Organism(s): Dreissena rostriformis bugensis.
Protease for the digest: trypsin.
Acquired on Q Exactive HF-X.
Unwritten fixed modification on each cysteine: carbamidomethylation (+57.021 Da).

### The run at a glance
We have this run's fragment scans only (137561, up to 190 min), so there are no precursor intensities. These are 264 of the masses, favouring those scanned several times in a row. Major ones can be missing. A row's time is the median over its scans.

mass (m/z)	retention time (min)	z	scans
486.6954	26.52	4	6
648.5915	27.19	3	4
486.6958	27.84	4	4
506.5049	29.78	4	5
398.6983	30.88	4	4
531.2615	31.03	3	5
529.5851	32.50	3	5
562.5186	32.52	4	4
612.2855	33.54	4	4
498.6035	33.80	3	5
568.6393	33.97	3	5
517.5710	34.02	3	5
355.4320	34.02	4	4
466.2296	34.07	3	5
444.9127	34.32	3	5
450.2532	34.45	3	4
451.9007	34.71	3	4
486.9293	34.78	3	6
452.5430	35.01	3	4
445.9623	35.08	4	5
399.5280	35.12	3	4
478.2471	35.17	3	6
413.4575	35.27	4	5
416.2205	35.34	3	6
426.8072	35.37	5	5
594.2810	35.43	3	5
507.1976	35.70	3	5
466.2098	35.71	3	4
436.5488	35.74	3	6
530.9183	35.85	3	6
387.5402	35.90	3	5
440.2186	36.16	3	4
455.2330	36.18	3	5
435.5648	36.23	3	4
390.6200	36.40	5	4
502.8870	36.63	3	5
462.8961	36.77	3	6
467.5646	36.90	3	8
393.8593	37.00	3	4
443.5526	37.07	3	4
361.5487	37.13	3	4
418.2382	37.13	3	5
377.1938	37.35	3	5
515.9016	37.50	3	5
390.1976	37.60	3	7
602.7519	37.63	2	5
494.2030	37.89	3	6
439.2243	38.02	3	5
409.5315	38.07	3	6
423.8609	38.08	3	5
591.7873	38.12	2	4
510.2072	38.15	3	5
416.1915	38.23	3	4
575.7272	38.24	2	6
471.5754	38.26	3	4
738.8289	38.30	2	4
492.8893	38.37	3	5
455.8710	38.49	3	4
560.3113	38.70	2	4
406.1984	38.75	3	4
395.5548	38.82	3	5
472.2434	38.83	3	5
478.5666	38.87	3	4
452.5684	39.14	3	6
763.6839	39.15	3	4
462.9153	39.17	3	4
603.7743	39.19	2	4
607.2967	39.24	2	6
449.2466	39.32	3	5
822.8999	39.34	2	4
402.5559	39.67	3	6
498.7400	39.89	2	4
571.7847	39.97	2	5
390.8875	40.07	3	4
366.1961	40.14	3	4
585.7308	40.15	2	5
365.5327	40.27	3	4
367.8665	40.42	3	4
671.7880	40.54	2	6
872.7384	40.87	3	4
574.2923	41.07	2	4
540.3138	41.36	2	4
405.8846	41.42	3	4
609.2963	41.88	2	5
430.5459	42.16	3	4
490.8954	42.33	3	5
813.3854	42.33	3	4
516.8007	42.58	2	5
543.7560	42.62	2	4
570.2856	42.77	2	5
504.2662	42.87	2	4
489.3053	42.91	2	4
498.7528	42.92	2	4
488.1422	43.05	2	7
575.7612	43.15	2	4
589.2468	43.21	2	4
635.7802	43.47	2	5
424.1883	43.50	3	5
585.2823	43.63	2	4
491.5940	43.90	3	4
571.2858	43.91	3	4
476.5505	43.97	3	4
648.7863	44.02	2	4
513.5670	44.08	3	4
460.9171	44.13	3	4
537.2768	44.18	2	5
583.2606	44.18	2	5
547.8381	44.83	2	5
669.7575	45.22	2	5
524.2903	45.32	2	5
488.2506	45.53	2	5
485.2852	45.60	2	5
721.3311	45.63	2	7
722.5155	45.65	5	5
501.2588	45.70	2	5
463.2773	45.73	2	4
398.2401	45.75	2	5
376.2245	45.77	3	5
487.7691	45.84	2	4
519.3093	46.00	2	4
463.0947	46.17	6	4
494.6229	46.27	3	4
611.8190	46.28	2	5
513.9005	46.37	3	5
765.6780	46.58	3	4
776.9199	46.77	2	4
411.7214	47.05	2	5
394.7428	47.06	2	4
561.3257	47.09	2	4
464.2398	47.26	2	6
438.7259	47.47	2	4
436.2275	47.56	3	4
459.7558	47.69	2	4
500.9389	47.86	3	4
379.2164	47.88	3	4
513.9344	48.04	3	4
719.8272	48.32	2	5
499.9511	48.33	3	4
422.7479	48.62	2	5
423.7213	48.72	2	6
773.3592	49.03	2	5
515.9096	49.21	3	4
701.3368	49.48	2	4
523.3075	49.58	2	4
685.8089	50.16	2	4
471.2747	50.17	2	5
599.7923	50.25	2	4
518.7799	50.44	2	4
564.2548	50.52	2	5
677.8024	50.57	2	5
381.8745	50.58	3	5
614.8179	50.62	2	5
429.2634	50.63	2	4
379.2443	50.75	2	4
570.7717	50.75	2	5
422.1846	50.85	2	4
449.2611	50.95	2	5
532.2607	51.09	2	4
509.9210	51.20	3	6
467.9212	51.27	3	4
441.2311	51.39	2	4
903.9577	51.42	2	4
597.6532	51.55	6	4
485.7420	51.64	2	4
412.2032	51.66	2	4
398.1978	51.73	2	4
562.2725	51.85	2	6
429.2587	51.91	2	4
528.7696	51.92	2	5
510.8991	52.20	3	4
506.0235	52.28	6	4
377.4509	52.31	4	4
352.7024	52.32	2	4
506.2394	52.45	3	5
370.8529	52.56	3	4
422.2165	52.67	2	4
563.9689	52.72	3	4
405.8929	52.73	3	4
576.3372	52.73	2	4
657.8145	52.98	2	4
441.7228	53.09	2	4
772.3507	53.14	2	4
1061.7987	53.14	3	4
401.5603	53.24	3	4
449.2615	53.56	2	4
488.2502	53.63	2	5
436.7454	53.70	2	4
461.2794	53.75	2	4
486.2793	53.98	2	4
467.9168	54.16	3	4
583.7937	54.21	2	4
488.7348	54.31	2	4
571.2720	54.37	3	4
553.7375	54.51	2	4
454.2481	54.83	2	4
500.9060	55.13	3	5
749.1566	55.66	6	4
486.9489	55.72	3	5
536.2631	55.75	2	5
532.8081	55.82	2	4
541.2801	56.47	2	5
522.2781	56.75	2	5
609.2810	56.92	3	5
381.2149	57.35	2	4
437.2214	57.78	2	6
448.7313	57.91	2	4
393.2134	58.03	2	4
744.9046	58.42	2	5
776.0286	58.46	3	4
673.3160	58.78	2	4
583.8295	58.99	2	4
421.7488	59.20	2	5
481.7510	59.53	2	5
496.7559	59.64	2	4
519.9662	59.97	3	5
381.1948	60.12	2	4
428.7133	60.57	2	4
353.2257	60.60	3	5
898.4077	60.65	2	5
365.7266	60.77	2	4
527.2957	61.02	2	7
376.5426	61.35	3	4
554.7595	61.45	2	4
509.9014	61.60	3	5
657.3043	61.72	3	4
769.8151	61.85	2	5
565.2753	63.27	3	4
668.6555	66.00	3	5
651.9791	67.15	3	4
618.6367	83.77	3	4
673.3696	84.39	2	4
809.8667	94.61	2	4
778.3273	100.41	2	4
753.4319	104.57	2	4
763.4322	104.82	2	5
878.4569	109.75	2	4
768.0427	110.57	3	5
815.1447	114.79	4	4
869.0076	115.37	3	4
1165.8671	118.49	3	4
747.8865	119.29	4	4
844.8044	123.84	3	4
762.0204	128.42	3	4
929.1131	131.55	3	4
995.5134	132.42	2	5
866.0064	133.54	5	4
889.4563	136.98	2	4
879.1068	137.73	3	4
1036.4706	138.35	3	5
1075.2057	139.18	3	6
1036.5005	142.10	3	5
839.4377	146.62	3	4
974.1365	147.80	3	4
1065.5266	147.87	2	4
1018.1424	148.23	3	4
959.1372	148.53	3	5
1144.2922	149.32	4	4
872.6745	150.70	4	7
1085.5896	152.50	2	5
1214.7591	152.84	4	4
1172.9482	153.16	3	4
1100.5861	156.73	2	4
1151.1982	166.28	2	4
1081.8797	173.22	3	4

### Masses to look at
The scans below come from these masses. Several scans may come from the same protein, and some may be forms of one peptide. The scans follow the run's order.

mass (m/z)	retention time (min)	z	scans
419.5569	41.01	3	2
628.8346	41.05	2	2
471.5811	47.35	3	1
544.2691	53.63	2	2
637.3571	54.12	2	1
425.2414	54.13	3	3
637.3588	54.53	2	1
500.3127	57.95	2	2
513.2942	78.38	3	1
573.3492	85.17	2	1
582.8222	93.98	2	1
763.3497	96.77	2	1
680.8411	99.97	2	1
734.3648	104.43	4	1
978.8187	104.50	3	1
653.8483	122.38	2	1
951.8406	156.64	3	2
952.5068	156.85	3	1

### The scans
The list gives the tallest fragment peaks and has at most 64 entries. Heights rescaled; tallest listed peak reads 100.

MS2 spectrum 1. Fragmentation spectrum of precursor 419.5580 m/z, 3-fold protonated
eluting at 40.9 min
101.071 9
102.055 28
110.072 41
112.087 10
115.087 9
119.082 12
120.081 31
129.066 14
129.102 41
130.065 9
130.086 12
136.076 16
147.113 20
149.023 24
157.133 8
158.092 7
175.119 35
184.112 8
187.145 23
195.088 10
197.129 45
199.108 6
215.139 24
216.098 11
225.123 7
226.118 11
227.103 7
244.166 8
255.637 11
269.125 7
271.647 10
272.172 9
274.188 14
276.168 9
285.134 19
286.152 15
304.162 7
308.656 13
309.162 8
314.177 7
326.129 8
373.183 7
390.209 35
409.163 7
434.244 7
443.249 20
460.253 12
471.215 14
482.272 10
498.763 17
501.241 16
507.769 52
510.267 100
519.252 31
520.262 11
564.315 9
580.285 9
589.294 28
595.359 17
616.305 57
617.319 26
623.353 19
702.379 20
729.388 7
ID: EIERLPENTR
Probability correct: 99%
What each peak is: {"102.055": "a1", "112.087": "imm R-NH3", "158.092": "y1-NH3", "175.119": "y1", "199.108": "int. PE-CO", "215.139": "a2", "216.098": "int. NT", "225.123": "b2-H2O", "227.103": "int. PE", "255.637": "b4-H2O^2+", "276.168": "y2", "286.152": "int. ER", "308.656": "y5^2+", "373.183": "y3-NH3", "390.209": "y3", "434.244": "y7-H2O^2+", "443.249": "y7^2+", "498.763": "y8-H2O^2+", "501.241": "y4-H2O", "507.769": "y8^2+", "510.267": "b4-H2O", "519.252": "y4", "564.315": "y9^2+", "616.305": "y5", "623.353": "b5-H2O", "729.388": "y6"}

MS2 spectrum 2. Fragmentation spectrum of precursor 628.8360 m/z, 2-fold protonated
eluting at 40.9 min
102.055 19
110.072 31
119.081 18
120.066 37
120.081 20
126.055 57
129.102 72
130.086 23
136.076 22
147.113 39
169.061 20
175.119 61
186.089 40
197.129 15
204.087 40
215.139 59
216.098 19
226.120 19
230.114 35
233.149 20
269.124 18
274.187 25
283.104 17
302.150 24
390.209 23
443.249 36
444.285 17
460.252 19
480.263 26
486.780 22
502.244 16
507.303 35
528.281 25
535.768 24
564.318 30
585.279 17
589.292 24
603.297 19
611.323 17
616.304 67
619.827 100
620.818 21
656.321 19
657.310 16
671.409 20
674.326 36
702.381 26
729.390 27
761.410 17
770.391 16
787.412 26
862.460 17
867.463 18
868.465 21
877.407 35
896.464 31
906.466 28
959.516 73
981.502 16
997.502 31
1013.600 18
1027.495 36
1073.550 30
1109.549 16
Same neutral mass as scan 1, at another charge and at about the same time. Recurring here: that scan's y1, y3, y5, y6, y7^2+ and y9^2+.
ID: EIERLPENTR
Probability correct: 99%
What each peak is: {"102.055": "a1", "175.119": "y1", "215.139": "a2", "390.209": "y3", "443.249": "y7^2+", "528.281": "b4", "564.318": "y9^2+", "616.304": "y5", "619.827": "precursor-H2O^2+", "729.390": "y6", "867.463": "b7", "868.465": "y7-NH3", "981.502": "b8", "997.502": "y8-NH3"}

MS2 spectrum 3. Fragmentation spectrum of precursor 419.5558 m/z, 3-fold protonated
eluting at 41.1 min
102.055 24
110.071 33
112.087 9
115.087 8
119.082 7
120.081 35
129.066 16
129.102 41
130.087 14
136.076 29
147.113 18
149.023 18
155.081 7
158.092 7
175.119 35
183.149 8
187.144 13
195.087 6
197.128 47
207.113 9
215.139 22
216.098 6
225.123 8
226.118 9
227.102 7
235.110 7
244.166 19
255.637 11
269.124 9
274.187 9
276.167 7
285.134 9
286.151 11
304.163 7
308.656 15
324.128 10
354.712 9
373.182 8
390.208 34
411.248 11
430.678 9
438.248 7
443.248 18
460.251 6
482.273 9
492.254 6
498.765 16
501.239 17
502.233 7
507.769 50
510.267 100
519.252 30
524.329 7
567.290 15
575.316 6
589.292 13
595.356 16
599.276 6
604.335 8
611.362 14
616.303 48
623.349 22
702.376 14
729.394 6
The same precursor as scan 1 and at about the same time. Recurring here: that scan's y2, y3, y4, y5, y5^2+, y6, y7^2+ and y8^2+.
ID: EIERLPENTR
Probability correct: 99%
What each peak is: {"102.055": "a1", "112.087": "imm R-NH3", "158.092": "y1-NH3", "175.119": "y1", "215.139": "a2", "216.098": "int. NT", "225.123": "b2-H2O", "227.102": "int. PE", "255.637": "b4-H2O^2+", "276.167": "y2", "286.151": "int. ER", "308.656": "y5^2+", "373.182": "y3-NH3", "390.208": "y3", "443.248": "y7^2+", "498.765": "y8-H2O^2+", "501.239": "y4-H2O", "507.769": "y8^2+", "510.267": "b4-H2O", "519.252": "y4", "599.276": "y5-NH3", "616.303": "y5", "623.349": "b5-H2O", "729.394": "y6"}

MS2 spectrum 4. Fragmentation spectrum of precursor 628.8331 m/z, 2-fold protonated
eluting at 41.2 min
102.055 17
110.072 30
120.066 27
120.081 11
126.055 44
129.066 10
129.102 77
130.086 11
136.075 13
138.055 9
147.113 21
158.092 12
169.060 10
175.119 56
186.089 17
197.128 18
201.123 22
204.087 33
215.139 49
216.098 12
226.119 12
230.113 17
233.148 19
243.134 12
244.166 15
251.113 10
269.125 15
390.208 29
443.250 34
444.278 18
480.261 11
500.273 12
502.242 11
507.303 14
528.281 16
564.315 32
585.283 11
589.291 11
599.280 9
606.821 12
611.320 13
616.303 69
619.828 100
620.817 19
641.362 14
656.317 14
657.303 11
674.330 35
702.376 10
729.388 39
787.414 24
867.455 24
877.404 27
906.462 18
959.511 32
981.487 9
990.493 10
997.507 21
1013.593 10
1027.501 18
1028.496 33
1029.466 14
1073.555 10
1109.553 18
Same neutral mass as scan 1, in a different charge state and at about the same time. Recurring here: scan 1's y1, y3, y5, y6, y7^2+ and y9^2+.
ID: EIERLPENTR
Probability correct: 99%
What each peak is: {"102.055": "a1", "158.092": "y1-NH3", "175.119": "y1", "215.139": "a2", "243.134": "b2", "390.208": "y3", "443.250": "y7^2+", "528.281": "b4", "564.315": "y9^2+", "599.280": "y5-NH3", "616.303": "y5", "619.828": "precursor-H2O^2+", "641.362": "b5", "729.388": "y6", "867.455": "b7", "981.487": "b8", "997.507": "y8-NH3"}

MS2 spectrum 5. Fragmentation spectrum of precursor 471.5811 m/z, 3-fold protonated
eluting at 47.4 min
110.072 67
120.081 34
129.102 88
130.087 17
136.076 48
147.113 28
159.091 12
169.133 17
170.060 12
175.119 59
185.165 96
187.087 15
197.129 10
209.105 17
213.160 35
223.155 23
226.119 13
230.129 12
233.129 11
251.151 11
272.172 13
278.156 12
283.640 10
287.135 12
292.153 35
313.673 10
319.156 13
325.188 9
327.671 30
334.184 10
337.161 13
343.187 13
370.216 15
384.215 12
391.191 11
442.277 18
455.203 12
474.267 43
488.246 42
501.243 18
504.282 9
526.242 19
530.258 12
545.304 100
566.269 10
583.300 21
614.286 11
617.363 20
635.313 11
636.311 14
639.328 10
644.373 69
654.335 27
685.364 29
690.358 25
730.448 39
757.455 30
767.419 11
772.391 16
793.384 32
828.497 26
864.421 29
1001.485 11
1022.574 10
ID: LVAQHASAFPSER
Probability correct: 99%
What each peak is: {"110.072": "imm H", "120.081": "imm F", "175.119": "y1", "185.165": "a2", "213.160": "b2", "287.135": "y2-NH3", "337.161": "int. AQH", "391.191": "y3", "488.246": "y4", "501.243": "y9^2+", "635.313": "y5", "690.358": "b7-NH3", "793.384": "y7", "864.421": "y8", "1001.485": "y9"}

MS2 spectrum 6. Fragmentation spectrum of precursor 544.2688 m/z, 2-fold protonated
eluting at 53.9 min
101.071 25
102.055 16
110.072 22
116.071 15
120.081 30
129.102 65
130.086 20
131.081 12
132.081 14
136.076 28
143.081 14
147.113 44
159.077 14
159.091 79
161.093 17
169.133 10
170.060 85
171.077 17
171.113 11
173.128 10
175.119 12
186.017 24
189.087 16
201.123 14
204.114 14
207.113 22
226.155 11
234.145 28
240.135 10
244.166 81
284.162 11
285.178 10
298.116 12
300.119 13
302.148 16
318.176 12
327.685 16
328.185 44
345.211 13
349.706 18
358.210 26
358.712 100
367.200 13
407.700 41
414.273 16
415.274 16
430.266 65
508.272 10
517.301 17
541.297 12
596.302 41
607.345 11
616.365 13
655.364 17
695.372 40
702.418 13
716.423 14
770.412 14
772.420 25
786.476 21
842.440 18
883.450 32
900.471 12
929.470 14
ID: ASSFVTQGYK
Probability correct: 90%
What each peak is: {"101.071": "imm Q", "120.081": "imm F", "129.102": "y1-H2O", "130.086": "y1-NH3", "131.081": "a2", "136.076": "imm Y", "147.113": "y1", "159.077": "b2", "367.200": "y3", "596.302": "y5", "695.372": "y6", "842.440": "y7", "929.470": "y8"}

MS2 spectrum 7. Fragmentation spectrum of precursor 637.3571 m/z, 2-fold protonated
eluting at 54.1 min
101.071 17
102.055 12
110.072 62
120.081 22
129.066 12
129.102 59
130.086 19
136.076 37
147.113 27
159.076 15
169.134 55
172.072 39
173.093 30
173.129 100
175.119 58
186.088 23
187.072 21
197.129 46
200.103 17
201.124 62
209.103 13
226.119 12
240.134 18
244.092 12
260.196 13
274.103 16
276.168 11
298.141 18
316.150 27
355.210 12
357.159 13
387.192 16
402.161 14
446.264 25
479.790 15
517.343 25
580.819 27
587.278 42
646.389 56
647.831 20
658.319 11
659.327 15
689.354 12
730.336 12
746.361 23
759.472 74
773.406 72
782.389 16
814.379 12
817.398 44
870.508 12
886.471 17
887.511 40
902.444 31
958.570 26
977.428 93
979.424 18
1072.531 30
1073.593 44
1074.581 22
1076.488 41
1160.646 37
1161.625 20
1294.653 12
ID: ISDAQIETLKR
Probability correct: 99%
What each peak is: {"101.071": "imm Q", "102.055": "imm E", "173.129": "a2", "175.119": "y1", "201.124": "b2", "274.103": "int. SDA", "298.141": "b3-H2O", "316.150": "b3", "387.192": "b4", "402.161": "int. SDAQ", "479.790": "y8^2+", "517.343": "y4", "580.819": "y10^2+", "646.389": "y5", "759.472": "y6", "870.508": "y7-NH3", "958.570": "y8", "1073.593": "y9", "1160.646": "y10"}
Another precursor seems to contribute: VPVCASCGGPIR, 2+, precursor 636.81. Ions: b2 197.129, y6 659.327, y7 746.361, y8 817.398, y9 977.428

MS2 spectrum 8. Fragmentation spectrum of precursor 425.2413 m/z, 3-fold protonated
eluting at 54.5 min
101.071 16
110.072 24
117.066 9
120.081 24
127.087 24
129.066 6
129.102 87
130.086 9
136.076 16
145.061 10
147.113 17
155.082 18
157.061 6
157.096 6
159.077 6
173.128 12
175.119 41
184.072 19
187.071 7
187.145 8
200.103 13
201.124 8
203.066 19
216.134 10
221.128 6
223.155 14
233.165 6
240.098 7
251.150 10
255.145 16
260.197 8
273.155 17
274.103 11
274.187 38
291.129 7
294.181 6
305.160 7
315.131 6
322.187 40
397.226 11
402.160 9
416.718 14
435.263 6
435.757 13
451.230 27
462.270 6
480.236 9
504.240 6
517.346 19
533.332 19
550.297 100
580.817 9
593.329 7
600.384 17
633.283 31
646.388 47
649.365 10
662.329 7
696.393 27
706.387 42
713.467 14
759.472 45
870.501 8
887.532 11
Same neutral mass as scan 7, at another charge and at about the same time. Shared peaks include scan 7's b2, y1, y4, y5, y6 and y10^2+.
ID: ISDAQIETLKR
Probability correct: 99%
What each peak is: {"101.071": "imm Q", "173.128": "a2", "175.119": "y1", "201.124": "b2", "274.103": "int. SDA", "315.131": "int. DAQ", "402.160": "int. SDAQ", "435.263": "y7-H2O^2+", "435.757": "y7-NH3^2+", "517.346": "y4", "550.297": "b10^2+", "580.817": "y10^2+", "646.388": "y5", "759.472": "y6", "870.501": "y7-NH3", "887.532": "y7"}

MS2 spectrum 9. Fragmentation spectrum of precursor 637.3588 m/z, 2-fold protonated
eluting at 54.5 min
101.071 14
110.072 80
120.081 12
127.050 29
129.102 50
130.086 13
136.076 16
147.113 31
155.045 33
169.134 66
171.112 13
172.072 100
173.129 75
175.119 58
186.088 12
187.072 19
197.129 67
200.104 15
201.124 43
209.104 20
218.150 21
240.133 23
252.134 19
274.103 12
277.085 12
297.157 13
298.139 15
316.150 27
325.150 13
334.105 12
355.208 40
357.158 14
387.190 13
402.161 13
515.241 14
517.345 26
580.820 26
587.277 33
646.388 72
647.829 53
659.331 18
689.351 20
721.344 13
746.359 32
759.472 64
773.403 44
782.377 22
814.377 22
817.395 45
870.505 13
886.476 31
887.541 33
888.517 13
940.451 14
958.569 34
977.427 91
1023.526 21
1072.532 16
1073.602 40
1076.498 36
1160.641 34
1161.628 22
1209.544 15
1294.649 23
The same neutral mass as scan 8, in a different charge state and at about the same time. Shared peaks include scan 8's b2, y1, y4, y5, y6, y7 and y10^2+.
ID: ISDAQIETLKR
Probability correct: 99%
What each peak is: {"101.071": "imm Q", "173.129": "a2", "175.119": "y1", "201.124": "b2", "274.103": "int. SDA", "298.139": "b3-H2O", "316.150": "b3", "387.190": "b4", "402.161": "int. SDAQ", "515.241": "b5", "517.345": "y4", "580.820": "y10^2+", "646.388": "y5", "759.472": "y6", "870.505": "y7-NH3", "887.541": "y7", "958.569": "y8", "1073.602": "y9", "1160.641": "y10"}
Another precursor seems to contribute: VPVCASCGGPIR, 2+, precursor 636.81. Ions: b2 197.129, y6 659.331, y7 746.359, y8 817.395, y9 977.427, y10 1076.498

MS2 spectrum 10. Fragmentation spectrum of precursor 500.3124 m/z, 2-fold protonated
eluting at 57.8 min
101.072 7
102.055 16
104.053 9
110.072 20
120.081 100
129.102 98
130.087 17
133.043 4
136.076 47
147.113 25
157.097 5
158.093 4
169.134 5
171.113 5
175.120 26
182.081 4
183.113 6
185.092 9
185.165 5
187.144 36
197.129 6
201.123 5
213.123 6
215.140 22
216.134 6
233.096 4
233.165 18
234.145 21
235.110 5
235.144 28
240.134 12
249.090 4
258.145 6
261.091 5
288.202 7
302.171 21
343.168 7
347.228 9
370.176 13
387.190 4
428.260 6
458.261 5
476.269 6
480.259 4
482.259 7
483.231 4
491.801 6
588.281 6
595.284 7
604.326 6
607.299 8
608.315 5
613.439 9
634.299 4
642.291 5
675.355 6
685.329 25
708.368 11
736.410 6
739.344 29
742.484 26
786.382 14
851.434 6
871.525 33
ID: KEEILVIR
Probability correct: 98%
What each peak is: {"102.055": "imm E", "158.093": "y1-NH3", "175.120": "y1", "240.134": "b2-H2O", "258.145": "b2", "288.202": "y2", "387.190": "b3", "482.259": "b4-H2O", "491.801": "precursor-NH3^2+", "613.439": "y5", "742.484": "y6", "871.525": "y7"}

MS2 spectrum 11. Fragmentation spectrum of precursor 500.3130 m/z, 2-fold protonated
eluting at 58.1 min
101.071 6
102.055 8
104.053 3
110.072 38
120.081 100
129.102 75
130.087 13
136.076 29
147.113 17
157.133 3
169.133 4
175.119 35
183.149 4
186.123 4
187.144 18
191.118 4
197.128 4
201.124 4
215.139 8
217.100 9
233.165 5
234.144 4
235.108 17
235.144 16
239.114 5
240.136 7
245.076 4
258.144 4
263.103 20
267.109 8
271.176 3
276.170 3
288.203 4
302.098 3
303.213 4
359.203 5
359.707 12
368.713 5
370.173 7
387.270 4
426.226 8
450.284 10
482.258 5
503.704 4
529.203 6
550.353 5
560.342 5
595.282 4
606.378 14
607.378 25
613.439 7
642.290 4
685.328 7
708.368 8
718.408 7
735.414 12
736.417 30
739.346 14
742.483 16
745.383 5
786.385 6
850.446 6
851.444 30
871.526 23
The same precursor as scan 10 and at about the same time. Recurring here: scan 10's b2, y1, y2, y5, y6 and y7.
ID: KEEILVIR
Probability correct: 90%
What each peak is: {"102.055": "imm E", "175.119": "y1", "240.136": "b2-H2O", "258.144": "b2", "271.176": "y2-NH3", "288.203": "y2", "387.270": "y3", "482.258": "b4-H2O", "613.439": "y5", "742.483": "y6", "871.526": "y7"}

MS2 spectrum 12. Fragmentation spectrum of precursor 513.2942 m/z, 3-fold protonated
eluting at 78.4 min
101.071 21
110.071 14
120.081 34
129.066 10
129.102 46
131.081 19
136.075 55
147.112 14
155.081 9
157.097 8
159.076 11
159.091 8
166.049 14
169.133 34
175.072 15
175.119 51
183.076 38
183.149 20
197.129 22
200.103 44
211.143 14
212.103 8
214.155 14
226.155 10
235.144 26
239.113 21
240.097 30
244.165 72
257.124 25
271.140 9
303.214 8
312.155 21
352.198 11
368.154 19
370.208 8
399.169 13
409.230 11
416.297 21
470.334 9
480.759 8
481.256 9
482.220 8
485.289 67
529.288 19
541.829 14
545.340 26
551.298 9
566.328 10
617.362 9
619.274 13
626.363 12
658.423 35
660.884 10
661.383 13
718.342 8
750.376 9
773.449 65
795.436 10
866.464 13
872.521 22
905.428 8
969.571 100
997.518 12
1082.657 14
ID: AQQQLPVDLELK[Formyl]K
Probability correct: 75%
Not ruled out: none of these (25%)
What each peak is: {"101.071": "imm Q", "129.102": "y1-H2O", "147.112": "y1", "183.076": "b2-NH3", "200.103": "b2", "416.297": "y3", "485.289": "y8^2+", "541.829": "y9^2+", "545.340": "y4", "551.298": "b5-H2O", "658.423": "y5", "660.884": "y11-H2O^2+", "661.383": "y11-NH3^2+", "773.449": "y6", "872.521": "y7", "969.571": "y8", "1082.657": "y9"}

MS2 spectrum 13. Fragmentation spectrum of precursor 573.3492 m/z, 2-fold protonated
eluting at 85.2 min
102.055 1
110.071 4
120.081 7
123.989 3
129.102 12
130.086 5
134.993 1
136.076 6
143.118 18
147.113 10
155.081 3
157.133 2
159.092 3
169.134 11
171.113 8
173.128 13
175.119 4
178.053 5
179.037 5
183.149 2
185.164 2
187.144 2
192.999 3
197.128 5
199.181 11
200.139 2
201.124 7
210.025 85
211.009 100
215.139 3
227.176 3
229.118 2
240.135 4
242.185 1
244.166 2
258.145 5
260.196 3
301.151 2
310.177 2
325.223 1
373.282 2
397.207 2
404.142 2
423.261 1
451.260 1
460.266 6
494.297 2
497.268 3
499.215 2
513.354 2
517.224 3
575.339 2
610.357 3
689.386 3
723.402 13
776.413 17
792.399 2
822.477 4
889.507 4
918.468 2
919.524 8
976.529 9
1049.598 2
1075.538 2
ID: IIPVTQALYK
Probability correct: 99%
What each peak is: {"129.102": "y1-H2O", "130.086": "y1-NH3", "136.076": "imm Y", "147.113": "y1", "199.181": "a2", "227.176": "b2", "310.177": "y2", "423.261": "y3", "451.260": "y8-H2O^2+", "460.266": "y8^2+", "494.297": "y4", "723.402": "y6", "822.477": "y7", "919.524": "y8"}

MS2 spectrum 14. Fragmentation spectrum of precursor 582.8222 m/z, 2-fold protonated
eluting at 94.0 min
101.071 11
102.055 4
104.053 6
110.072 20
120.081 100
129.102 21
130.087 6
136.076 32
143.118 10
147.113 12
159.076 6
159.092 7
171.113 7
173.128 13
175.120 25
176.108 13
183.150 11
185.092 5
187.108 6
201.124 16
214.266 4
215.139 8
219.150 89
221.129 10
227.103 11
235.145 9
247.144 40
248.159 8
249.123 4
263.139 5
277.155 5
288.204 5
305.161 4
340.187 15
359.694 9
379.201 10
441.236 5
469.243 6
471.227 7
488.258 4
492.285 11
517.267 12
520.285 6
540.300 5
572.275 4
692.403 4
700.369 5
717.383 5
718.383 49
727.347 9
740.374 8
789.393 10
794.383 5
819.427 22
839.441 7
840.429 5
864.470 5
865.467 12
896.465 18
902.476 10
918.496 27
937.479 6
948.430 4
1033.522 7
ID: FVVTPELMTK
Probability correct: 99%
What each peak is: {"102.055": "imm E", "104.053": "imm M", "120.081": "imm F", "129.102": "y1-H2O", "130.087": "y1-NH3", "147.113": "y1", "173.128": "int. VT-CO", "201.124": "int. VT", "219.150": "a2", "227.103": "int. PE", "247.144": "b2", "248.159": "y2", "340.187": "int. PEL", "359.694": "y6^2+", "379.201": "y3", "441.236": "int. TPEL", "471.227": "int. PELM", "492.285": "y4", "572.275": "int. PELMT", "700.369": "y6-H2O", "718.383": "y6", "819.427": "y7", "918.496": "y8"}

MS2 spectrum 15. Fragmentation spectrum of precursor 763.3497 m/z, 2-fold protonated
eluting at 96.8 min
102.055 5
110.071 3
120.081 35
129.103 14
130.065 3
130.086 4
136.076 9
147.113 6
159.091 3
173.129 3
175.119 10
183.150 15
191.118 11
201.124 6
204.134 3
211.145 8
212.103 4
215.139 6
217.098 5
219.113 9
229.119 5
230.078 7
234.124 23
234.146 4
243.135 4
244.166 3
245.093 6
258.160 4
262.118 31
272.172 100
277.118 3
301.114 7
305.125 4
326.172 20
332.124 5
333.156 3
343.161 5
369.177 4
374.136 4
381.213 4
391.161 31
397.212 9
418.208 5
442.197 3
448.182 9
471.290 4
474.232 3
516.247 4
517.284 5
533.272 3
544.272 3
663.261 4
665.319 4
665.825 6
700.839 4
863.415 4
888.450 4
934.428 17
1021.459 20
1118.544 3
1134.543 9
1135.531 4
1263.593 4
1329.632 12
ID: NFEISPTFDSDPR picked at isotope +1
Probability correct: 99%
What each peak is: {"102.055": "imm E", "120.081": "imm F", "173.129": "int. IS-CO", "175.119": "y1", "201.124": "int. IS", "215.139": "int. EI-CO", "234.124": "a2", "243.135": "int. EI", "245.093": "b2-NH3", "262.118": "b2", "272.172": "y2", "277.118": "int. FE", "374.136": "b3-NH3", "391.161": "b3", "474.232": "y4", "663.261": "int. PTFDSD", "934.428": "y8", "1021.459": "y9", "1134.543": "y10", "1263.593": "y11"}

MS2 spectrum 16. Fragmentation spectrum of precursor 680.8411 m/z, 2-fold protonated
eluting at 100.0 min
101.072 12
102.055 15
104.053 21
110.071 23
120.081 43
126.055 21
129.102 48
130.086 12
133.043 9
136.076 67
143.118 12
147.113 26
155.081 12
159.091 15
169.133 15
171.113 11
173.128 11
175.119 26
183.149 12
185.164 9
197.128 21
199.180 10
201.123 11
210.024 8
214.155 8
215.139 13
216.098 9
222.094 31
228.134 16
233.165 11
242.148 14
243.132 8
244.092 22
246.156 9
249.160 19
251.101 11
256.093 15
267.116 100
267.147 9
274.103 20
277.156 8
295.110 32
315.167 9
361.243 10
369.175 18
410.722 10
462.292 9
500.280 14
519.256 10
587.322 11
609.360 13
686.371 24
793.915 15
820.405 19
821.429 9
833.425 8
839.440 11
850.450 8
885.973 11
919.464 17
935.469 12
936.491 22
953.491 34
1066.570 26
ID: MYLNETFTTLK
Probability correct: 99%
What each peak is: {"102.055": "imm E", "104.053": "imm M", "120.081": "imm F", "129.102": "y1-H2O", "130.086": "y1-NH3", "136.076": "imm Y", "147.113": "y1", "267.116": "a2", "295.110": "b2", "361.243": "y3", "462.292": "y4", "609.360": "y5", "821.429": "y7-H2O", "839.440": "y7", "935.469": "y8-H2O", "953.491": "y8", "1066.570": "y9"}

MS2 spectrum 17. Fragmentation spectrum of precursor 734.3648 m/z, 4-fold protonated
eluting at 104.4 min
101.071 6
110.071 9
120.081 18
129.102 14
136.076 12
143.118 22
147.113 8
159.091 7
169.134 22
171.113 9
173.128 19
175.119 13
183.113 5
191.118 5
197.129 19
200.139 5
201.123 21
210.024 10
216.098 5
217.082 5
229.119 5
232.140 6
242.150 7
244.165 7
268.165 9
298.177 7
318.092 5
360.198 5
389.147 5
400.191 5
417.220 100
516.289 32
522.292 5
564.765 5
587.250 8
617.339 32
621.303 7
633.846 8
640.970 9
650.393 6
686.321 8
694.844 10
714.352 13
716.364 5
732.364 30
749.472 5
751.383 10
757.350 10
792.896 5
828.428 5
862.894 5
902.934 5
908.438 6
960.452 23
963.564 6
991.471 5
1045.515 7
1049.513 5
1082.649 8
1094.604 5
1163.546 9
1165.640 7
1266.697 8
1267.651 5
ID: GLPVTCEVAPHHLFLTSDDLDTVGQGR
Probability correct: 90%
What each peak is: {"101.071": "imm Q", "110.071": "imm H", "120.081": "imm F", "143.118": "a2", "169.134": "int. PV-CO", "171.113": "b2", "173.128": "int. VT-CO", "175.119": "y1", "183.113": "int. VT-H2O", "197.129": "int. PV", "201.123": "int. VT", "217.082": "int. DT", "229.119": "int. EV", "232.140": "y2", "268.165": "b3", "298.177": "int. PVT", "318.092": "int. SDD", "360.198": "y3", "389.147": "int. CEV", "400.191": "y4-NH3", "417.220": "y4", "516.289": "y5", "587.250": "int. PVTCE", "617.339": "y6", "686.321": "int. PVTCEV", "714.352": "y7-H2O", "732.364": "y7", "757.350": "b7", "828.428": "y8-NH3"}

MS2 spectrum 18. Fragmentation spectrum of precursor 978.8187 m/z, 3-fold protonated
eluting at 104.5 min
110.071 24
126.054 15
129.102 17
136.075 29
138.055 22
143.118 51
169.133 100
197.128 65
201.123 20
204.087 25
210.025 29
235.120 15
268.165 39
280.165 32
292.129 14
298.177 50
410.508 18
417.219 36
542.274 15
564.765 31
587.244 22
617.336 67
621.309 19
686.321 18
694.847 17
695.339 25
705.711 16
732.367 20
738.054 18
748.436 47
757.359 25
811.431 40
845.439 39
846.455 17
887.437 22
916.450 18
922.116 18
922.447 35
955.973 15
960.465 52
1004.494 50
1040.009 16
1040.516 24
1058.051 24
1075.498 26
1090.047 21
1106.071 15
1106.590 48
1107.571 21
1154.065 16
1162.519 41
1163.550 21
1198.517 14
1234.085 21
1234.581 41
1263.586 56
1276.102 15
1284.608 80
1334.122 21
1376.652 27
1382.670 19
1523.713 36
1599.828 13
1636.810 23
The same neutral mass as scan 17, in a different charge state and at about the same time. Recurring here: that scan's b3, b7, y4, y6 and y7.
ID: GLPVTCEVAPHHLFLTSDDLDTVGQGR
Probability correct: 99%
What each peak is: {"110.071": "imm H", "143.118": "a2", "169.133": "int. PV-CO", "197.128": "int. PV", "201.123": "int. VT", "268.165": "b3", "280.165": "int. PVT-H2O", "298.177": "int. PVT", "417.219": "y4", "587.244": "int. PVTCE", "617.336": "y6", "732.367": "y7", "757.359": "b7", "845.439": "y8", "887.437": "y16^2+", "922.116": "y25^3+", "922.447": "y25^3+ M+1", "955.973": "y17^2+", "960.465": "y9", "1004.494": "y18^2+", "1040.009": "y19^2+", "1040.516": "y19^2+ M+1", "1075.498": "y10", "1154.065": "y21^2+", "1162.519": "y11", "1234.085": "y22^2+", "1234.581": "y22^2+ M+1", "1263.586": "y12", "1276.102": "y23-NH3^2+", "1284.608": "y23^2+", "1334.122": "y24^2+", "1376.652": "y13", "1382.670": "y25^2+", "1523.713": "y14", "1636.810": "y15"}

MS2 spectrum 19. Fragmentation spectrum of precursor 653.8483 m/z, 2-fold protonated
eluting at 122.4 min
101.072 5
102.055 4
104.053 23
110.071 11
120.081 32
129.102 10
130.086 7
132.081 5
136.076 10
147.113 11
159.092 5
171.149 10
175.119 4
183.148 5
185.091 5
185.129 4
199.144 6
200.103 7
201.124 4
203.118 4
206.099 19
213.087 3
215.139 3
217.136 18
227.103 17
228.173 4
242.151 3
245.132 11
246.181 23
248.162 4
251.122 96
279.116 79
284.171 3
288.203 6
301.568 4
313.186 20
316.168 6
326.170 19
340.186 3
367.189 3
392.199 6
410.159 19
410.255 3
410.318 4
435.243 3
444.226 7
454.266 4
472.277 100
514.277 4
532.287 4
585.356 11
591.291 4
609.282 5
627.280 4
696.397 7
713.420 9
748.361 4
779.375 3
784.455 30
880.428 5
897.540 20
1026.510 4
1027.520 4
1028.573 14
ID: MFMLAQIPEVK
Probability correct: 99%
What each peak is: {"101.072": "imm Q", "102.055": "imm E", "104.053": "imm M", "120.081": "imm F", "129.102": "y1-H2O", "130.086": "y1-NH3", "147.113": "y1", "185.129": "int. LA", "200.103": "int. AQ", "217.136": "int. ML-CO", "227.103": "int. PE", "228.173": "y2-H2O", "242.151": "int. QI", "245.132": "int. ML", "246.181": "y2", "251.122": "a2", "279.116": "b2", "313.186": "int. LAQ", "316.168": "int. MLA", "326.170": "int. PEV", "340.186": "int. IPE", "392.199": "int. FML", "410.159": "b3", "444.226": "int. MLAQ", "454.266": "y4-H2O", "472.277": "y4", "585.356": "y5", "696.397": "y6-NH3", "713.420": "y6", "784.455": "y7", "897.540": "y8", "1028.573": "y9"}

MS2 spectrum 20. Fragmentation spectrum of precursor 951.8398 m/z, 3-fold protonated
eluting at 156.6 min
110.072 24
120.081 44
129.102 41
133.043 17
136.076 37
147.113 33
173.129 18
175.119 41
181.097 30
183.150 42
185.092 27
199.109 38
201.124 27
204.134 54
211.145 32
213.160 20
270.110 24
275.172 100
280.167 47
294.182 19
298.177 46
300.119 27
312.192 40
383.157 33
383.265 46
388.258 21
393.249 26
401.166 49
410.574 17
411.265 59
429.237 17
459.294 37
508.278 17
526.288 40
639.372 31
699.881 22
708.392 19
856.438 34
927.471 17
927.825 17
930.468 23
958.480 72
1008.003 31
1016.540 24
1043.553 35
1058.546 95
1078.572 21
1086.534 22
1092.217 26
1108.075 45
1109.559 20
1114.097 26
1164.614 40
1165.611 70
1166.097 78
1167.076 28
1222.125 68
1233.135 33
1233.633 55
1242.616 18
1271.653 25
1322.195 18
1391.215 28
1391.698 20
ID: IPTVLDVTVGFPTDRPEPSLMD[Methyl]AIAGK
Probability correct: 80%
Not ruled out: none of these (20%)
What each peak is: {"120.081": "imm F", "129.102": "y1-H2O", "147.113": "y1", "173.129": "int. TV-CO", "181.097": "int. PT-H2O", "183.150": "a2", "185.092": "int. PS", "199.109": "int. PT", "201.124": "int. TV", "204.134": "y2", "211.145": "b2", "213.160": "int. VL", "275.172": "y3", "280.167": "int. PTV-H2O", "294.182": "b3-H2O", "298.177": "int. PTV", "312.192": "b3", "383.265": "a4", "388.258": "y4", "393.249": "b4-H2O", "411.265": "b4", "429.237": "int. TVLD", "459.294": "y5", "526.288": "int. PTVLD", "639.372": "b6", "699.881": "y13^2+", "856.438": "y16^2+", "958.480": "y18^2+", "1008.003": "y19^2+", "1016.540": "y10", "1058.546": "y20^2+", "1108.075": "y21^2+", "1165.611": "y22^2+", "1222.125": "y23^2+", "1233.633": "b23^2+", "1242.616": "y12", "1271.653": "y24^2+", "1322.195": "y25^2+"}

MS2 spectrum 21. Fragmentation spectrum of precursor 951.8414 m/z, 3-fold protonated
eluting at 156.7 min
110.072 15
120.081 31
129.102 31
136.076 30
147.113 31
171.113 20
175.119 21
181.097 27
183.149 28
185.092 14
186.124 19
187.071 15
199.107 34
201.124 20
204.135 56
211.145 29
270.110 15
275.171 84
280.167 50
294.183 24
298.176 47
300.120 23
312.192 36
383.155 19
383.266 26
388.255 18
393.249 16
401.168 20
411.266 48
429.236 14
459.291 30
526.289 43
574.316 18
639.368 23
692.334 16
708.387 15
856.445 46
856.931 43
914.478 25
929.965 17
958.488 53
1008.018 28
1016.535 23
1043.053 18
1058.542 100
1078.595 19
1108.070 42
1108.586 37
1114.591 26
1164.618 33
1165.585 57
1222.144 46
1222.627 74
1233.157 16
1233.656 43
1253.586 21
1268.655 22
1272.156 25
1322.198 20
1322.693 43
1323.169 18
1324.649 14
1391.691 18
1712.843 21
ID: IPTVLDVTVGFPTD[Methyl]RPEPSLMDAIAGK
Probability correct: 25%
Not ruled out: IPTVLDVTVGFPTDRPEPSLMD[Methyl]AIAGK (20%); IPTVLDVTVGFPTDRPE[Methyl]PSLMDAIAGK (15%); IPTVLDVTVGFPTDR[Methyl]PEPSLMDAIAGK (10%); none of these (30%)
Too few site-determining ions to place the modification firmly.
What each peak is, taking the likeliest candidate: {"120.081": "imm F", "129.102": "y1-H2O", "147.113": "y1", "171.113": "int. PT-CO", "181.097": "int. PT-H2O", "183.149": "a2", "185.092": "int. PS", "186.124": "y2-H2O", "187.071": "int. DA", "199.107": "int. PT", "201.124": "int. TV", "204.135": "y2", "211.145": "b2", "275.171": "y3", "280.167": "int. PTV-H2O", "294.183": "b3-H2O", "298.176": "int. PTV", "312.192": "b3", "383.266": "a4", "388.255": "y4", "393.249": "b4-H2O", "411.266": "b4", "429.236": "int. TVLD", "459.291": "y5", "526.289": "int. PTVLD", "574.316": "y6", "639.368": "b6", "856.445": "y16^2+", "929.965": "y17^2+", "958.488": "y18^2+", "1008.018": "y19^2+", "1058.542": "y20^2+", "1108.070": "y21^2+", "1165.585": "y22^2+", "1222.144": "y23^2+", "1233.656": "b23^2+", "1322.198": "y25^2+", "1322.693": "y25^2+ M+1"}

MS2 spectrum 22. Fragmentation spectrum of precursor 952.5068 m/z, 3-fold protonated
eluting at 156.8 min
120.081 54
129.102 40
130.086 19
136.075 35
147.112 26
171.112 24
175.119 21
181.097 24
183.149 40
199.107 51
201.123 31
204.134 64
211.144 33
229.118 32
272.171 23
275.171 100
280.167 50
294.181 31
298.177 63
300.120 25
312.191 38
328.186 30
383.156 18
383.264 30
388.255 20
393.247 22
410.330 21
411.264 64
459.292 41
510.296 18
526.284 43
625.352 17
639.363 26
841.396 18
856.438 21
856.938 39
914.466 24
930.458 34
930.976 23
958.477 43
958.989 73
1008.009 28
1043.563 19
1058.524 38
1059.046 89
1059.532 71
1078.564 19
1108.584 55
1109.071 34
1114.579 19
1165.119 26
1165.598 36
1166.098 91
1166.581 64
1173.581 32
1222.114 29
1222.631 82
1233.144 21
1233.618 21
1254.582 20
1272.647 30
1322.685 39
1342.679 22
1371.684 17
ID: IPTVLDVTVGFPTDRPEPSLM[Oxidation]DAIAGK
Probability correct: 90%
What each peak is: {"120.081": "imm F", "129.102": "y1-H2O", "130.086": "y1-NH3", "147.112": "y1", "183.149": "a2", "204.134": "y2", "211.144": "b2", "275.171": "y3", "280.167": "int. PTV-H2O", "294.181": "b3-H2O", "298.177": "int. PTV", "312.191": "b3", "328.186": "int. VLD", "383.264": "a4", "388.255": "y4", "393.247": "b4-H2O", "411.264": "b4", "459.292": "y5", "526.284": "int. PTVLD", "625.352": "int. PTVLDV", "639.363": "b6", "930.976": "y17^2+", "1059.532": "y20^2+", "1109.071": "y21^2+", "1166.581": "y22^2+", "1272.647": "y24^2+", "1371.684": "y26^2+"}

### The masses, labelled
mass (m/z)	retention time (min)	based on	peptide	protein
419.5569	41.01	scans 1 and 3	EIERLPENTR	Prefoldin subunit 1 (A0A9D4M5N2)
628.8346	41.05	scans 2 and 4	EIERLPENTR	Prefoldin subunit 1 (A0A9D4M5N2)
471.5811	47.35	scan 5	LVAQHASAFPSER	Protein SSUH2 homolog (A0A9D4GND5)
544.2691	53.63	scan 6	ASSFVTQGYK	aspartate carbamoyltransferase (A0A9D4RPC5)
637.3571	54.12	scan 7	ISDAQIETLKR	Prefoldin subunit 1 (A0A9D4M5N2)
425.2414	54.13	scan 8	ISDAQIETLKR	Prefoldin subunit 1 (A0A9D4M5N2)
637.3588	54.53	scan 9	ISDAQIETLKR	Prefoldin subunit 1 (A0A9D4M5N2)
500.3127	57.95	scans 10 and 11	KEEILVIR	aspartate carbamoyltransferase (A0A9D4RPC5)
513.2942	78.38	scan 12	AQQQLPVDLELK[Formyl]K (uncertain)	Prefoldin subunit 1 (A0A9D4M5N2), if the peptide is right
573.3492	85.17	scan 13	IIPVTQALYK	Protein SSUH2 homolog (A0A9D4GND5)
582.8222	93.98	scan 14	FVVTPELMTK	aspartate carbamoyltransferase (A0A9D4RPC5)
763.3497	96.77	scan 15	NFEISPTFDSDPR picked at isotope +1	aspartate carbamoyltransferase (A0A9D4RPC5)
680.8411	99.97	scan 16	MYLNETFTTLK	aspartate carbamoyltransferase (A0A9D4RPC5)
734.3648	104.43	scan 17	GLPVTCEVAPHHLFLTSDDLDTVGQGR	aspartate carbamoyltransferase (A0A9D4RPC5)
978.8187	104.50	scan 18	GLPVTCEVAPHHLFLTSDDLDTVGQGR	aspartate carbamoyltransferase (A0A9D4RPC5)
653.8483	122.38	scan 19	MFMLAQIPEVK	Prefoldin subunit 1 (A0A9D4M5N2)
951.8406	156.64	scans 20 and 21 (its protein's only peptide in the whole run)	IPTVLDVTVGFPTDRPEPSLMD[Methyl]AIAGK (uncertain)	Phospholipid/glycerol acyltransferase domain-containing protein (A0A9D4HQL6), if the peptide is right (rests on one peptide)
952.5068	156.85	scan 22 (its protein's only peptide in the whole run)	IPTVLDVTVGFPTDRPEPSLM[Oxidation]DAIAGK	Phospholipid/glycerol acyltransferase domain-containing protein (A0A9D4HQL6) (rests on one peptide)

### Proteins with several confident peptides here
- Scans 1, 2, 3, 4, 7, 8, 9 and 19: 3 peptides of Prefoldin subunit 1 (DPMN_032746, A0A9D4M5N2, Dreissena polymorpha). These scans cover residues 36-46, 57-66 and 74-84 of its 130 residues. Scan 12 may belong here too.
- Scans 5 and 13: 2 peptides of Protein SSUH2 homolog (DPMN_120484, A0A9D4GND5, Dreissena polymorpha). These scans cover residues 416-428 and 438-447 of its 480 residues.
- Scans 6, 10, 11, 14, 15, 16, 17 and 18: 6 peptides of aspartate carbamoyltransferase (DPMN_037620, A0A9D4RPC5, Dreissena polymorpha). These scans cover residues 65-74, 217-227, 278-285, 291-317, 840-849 and 863-875 of its 900 residues.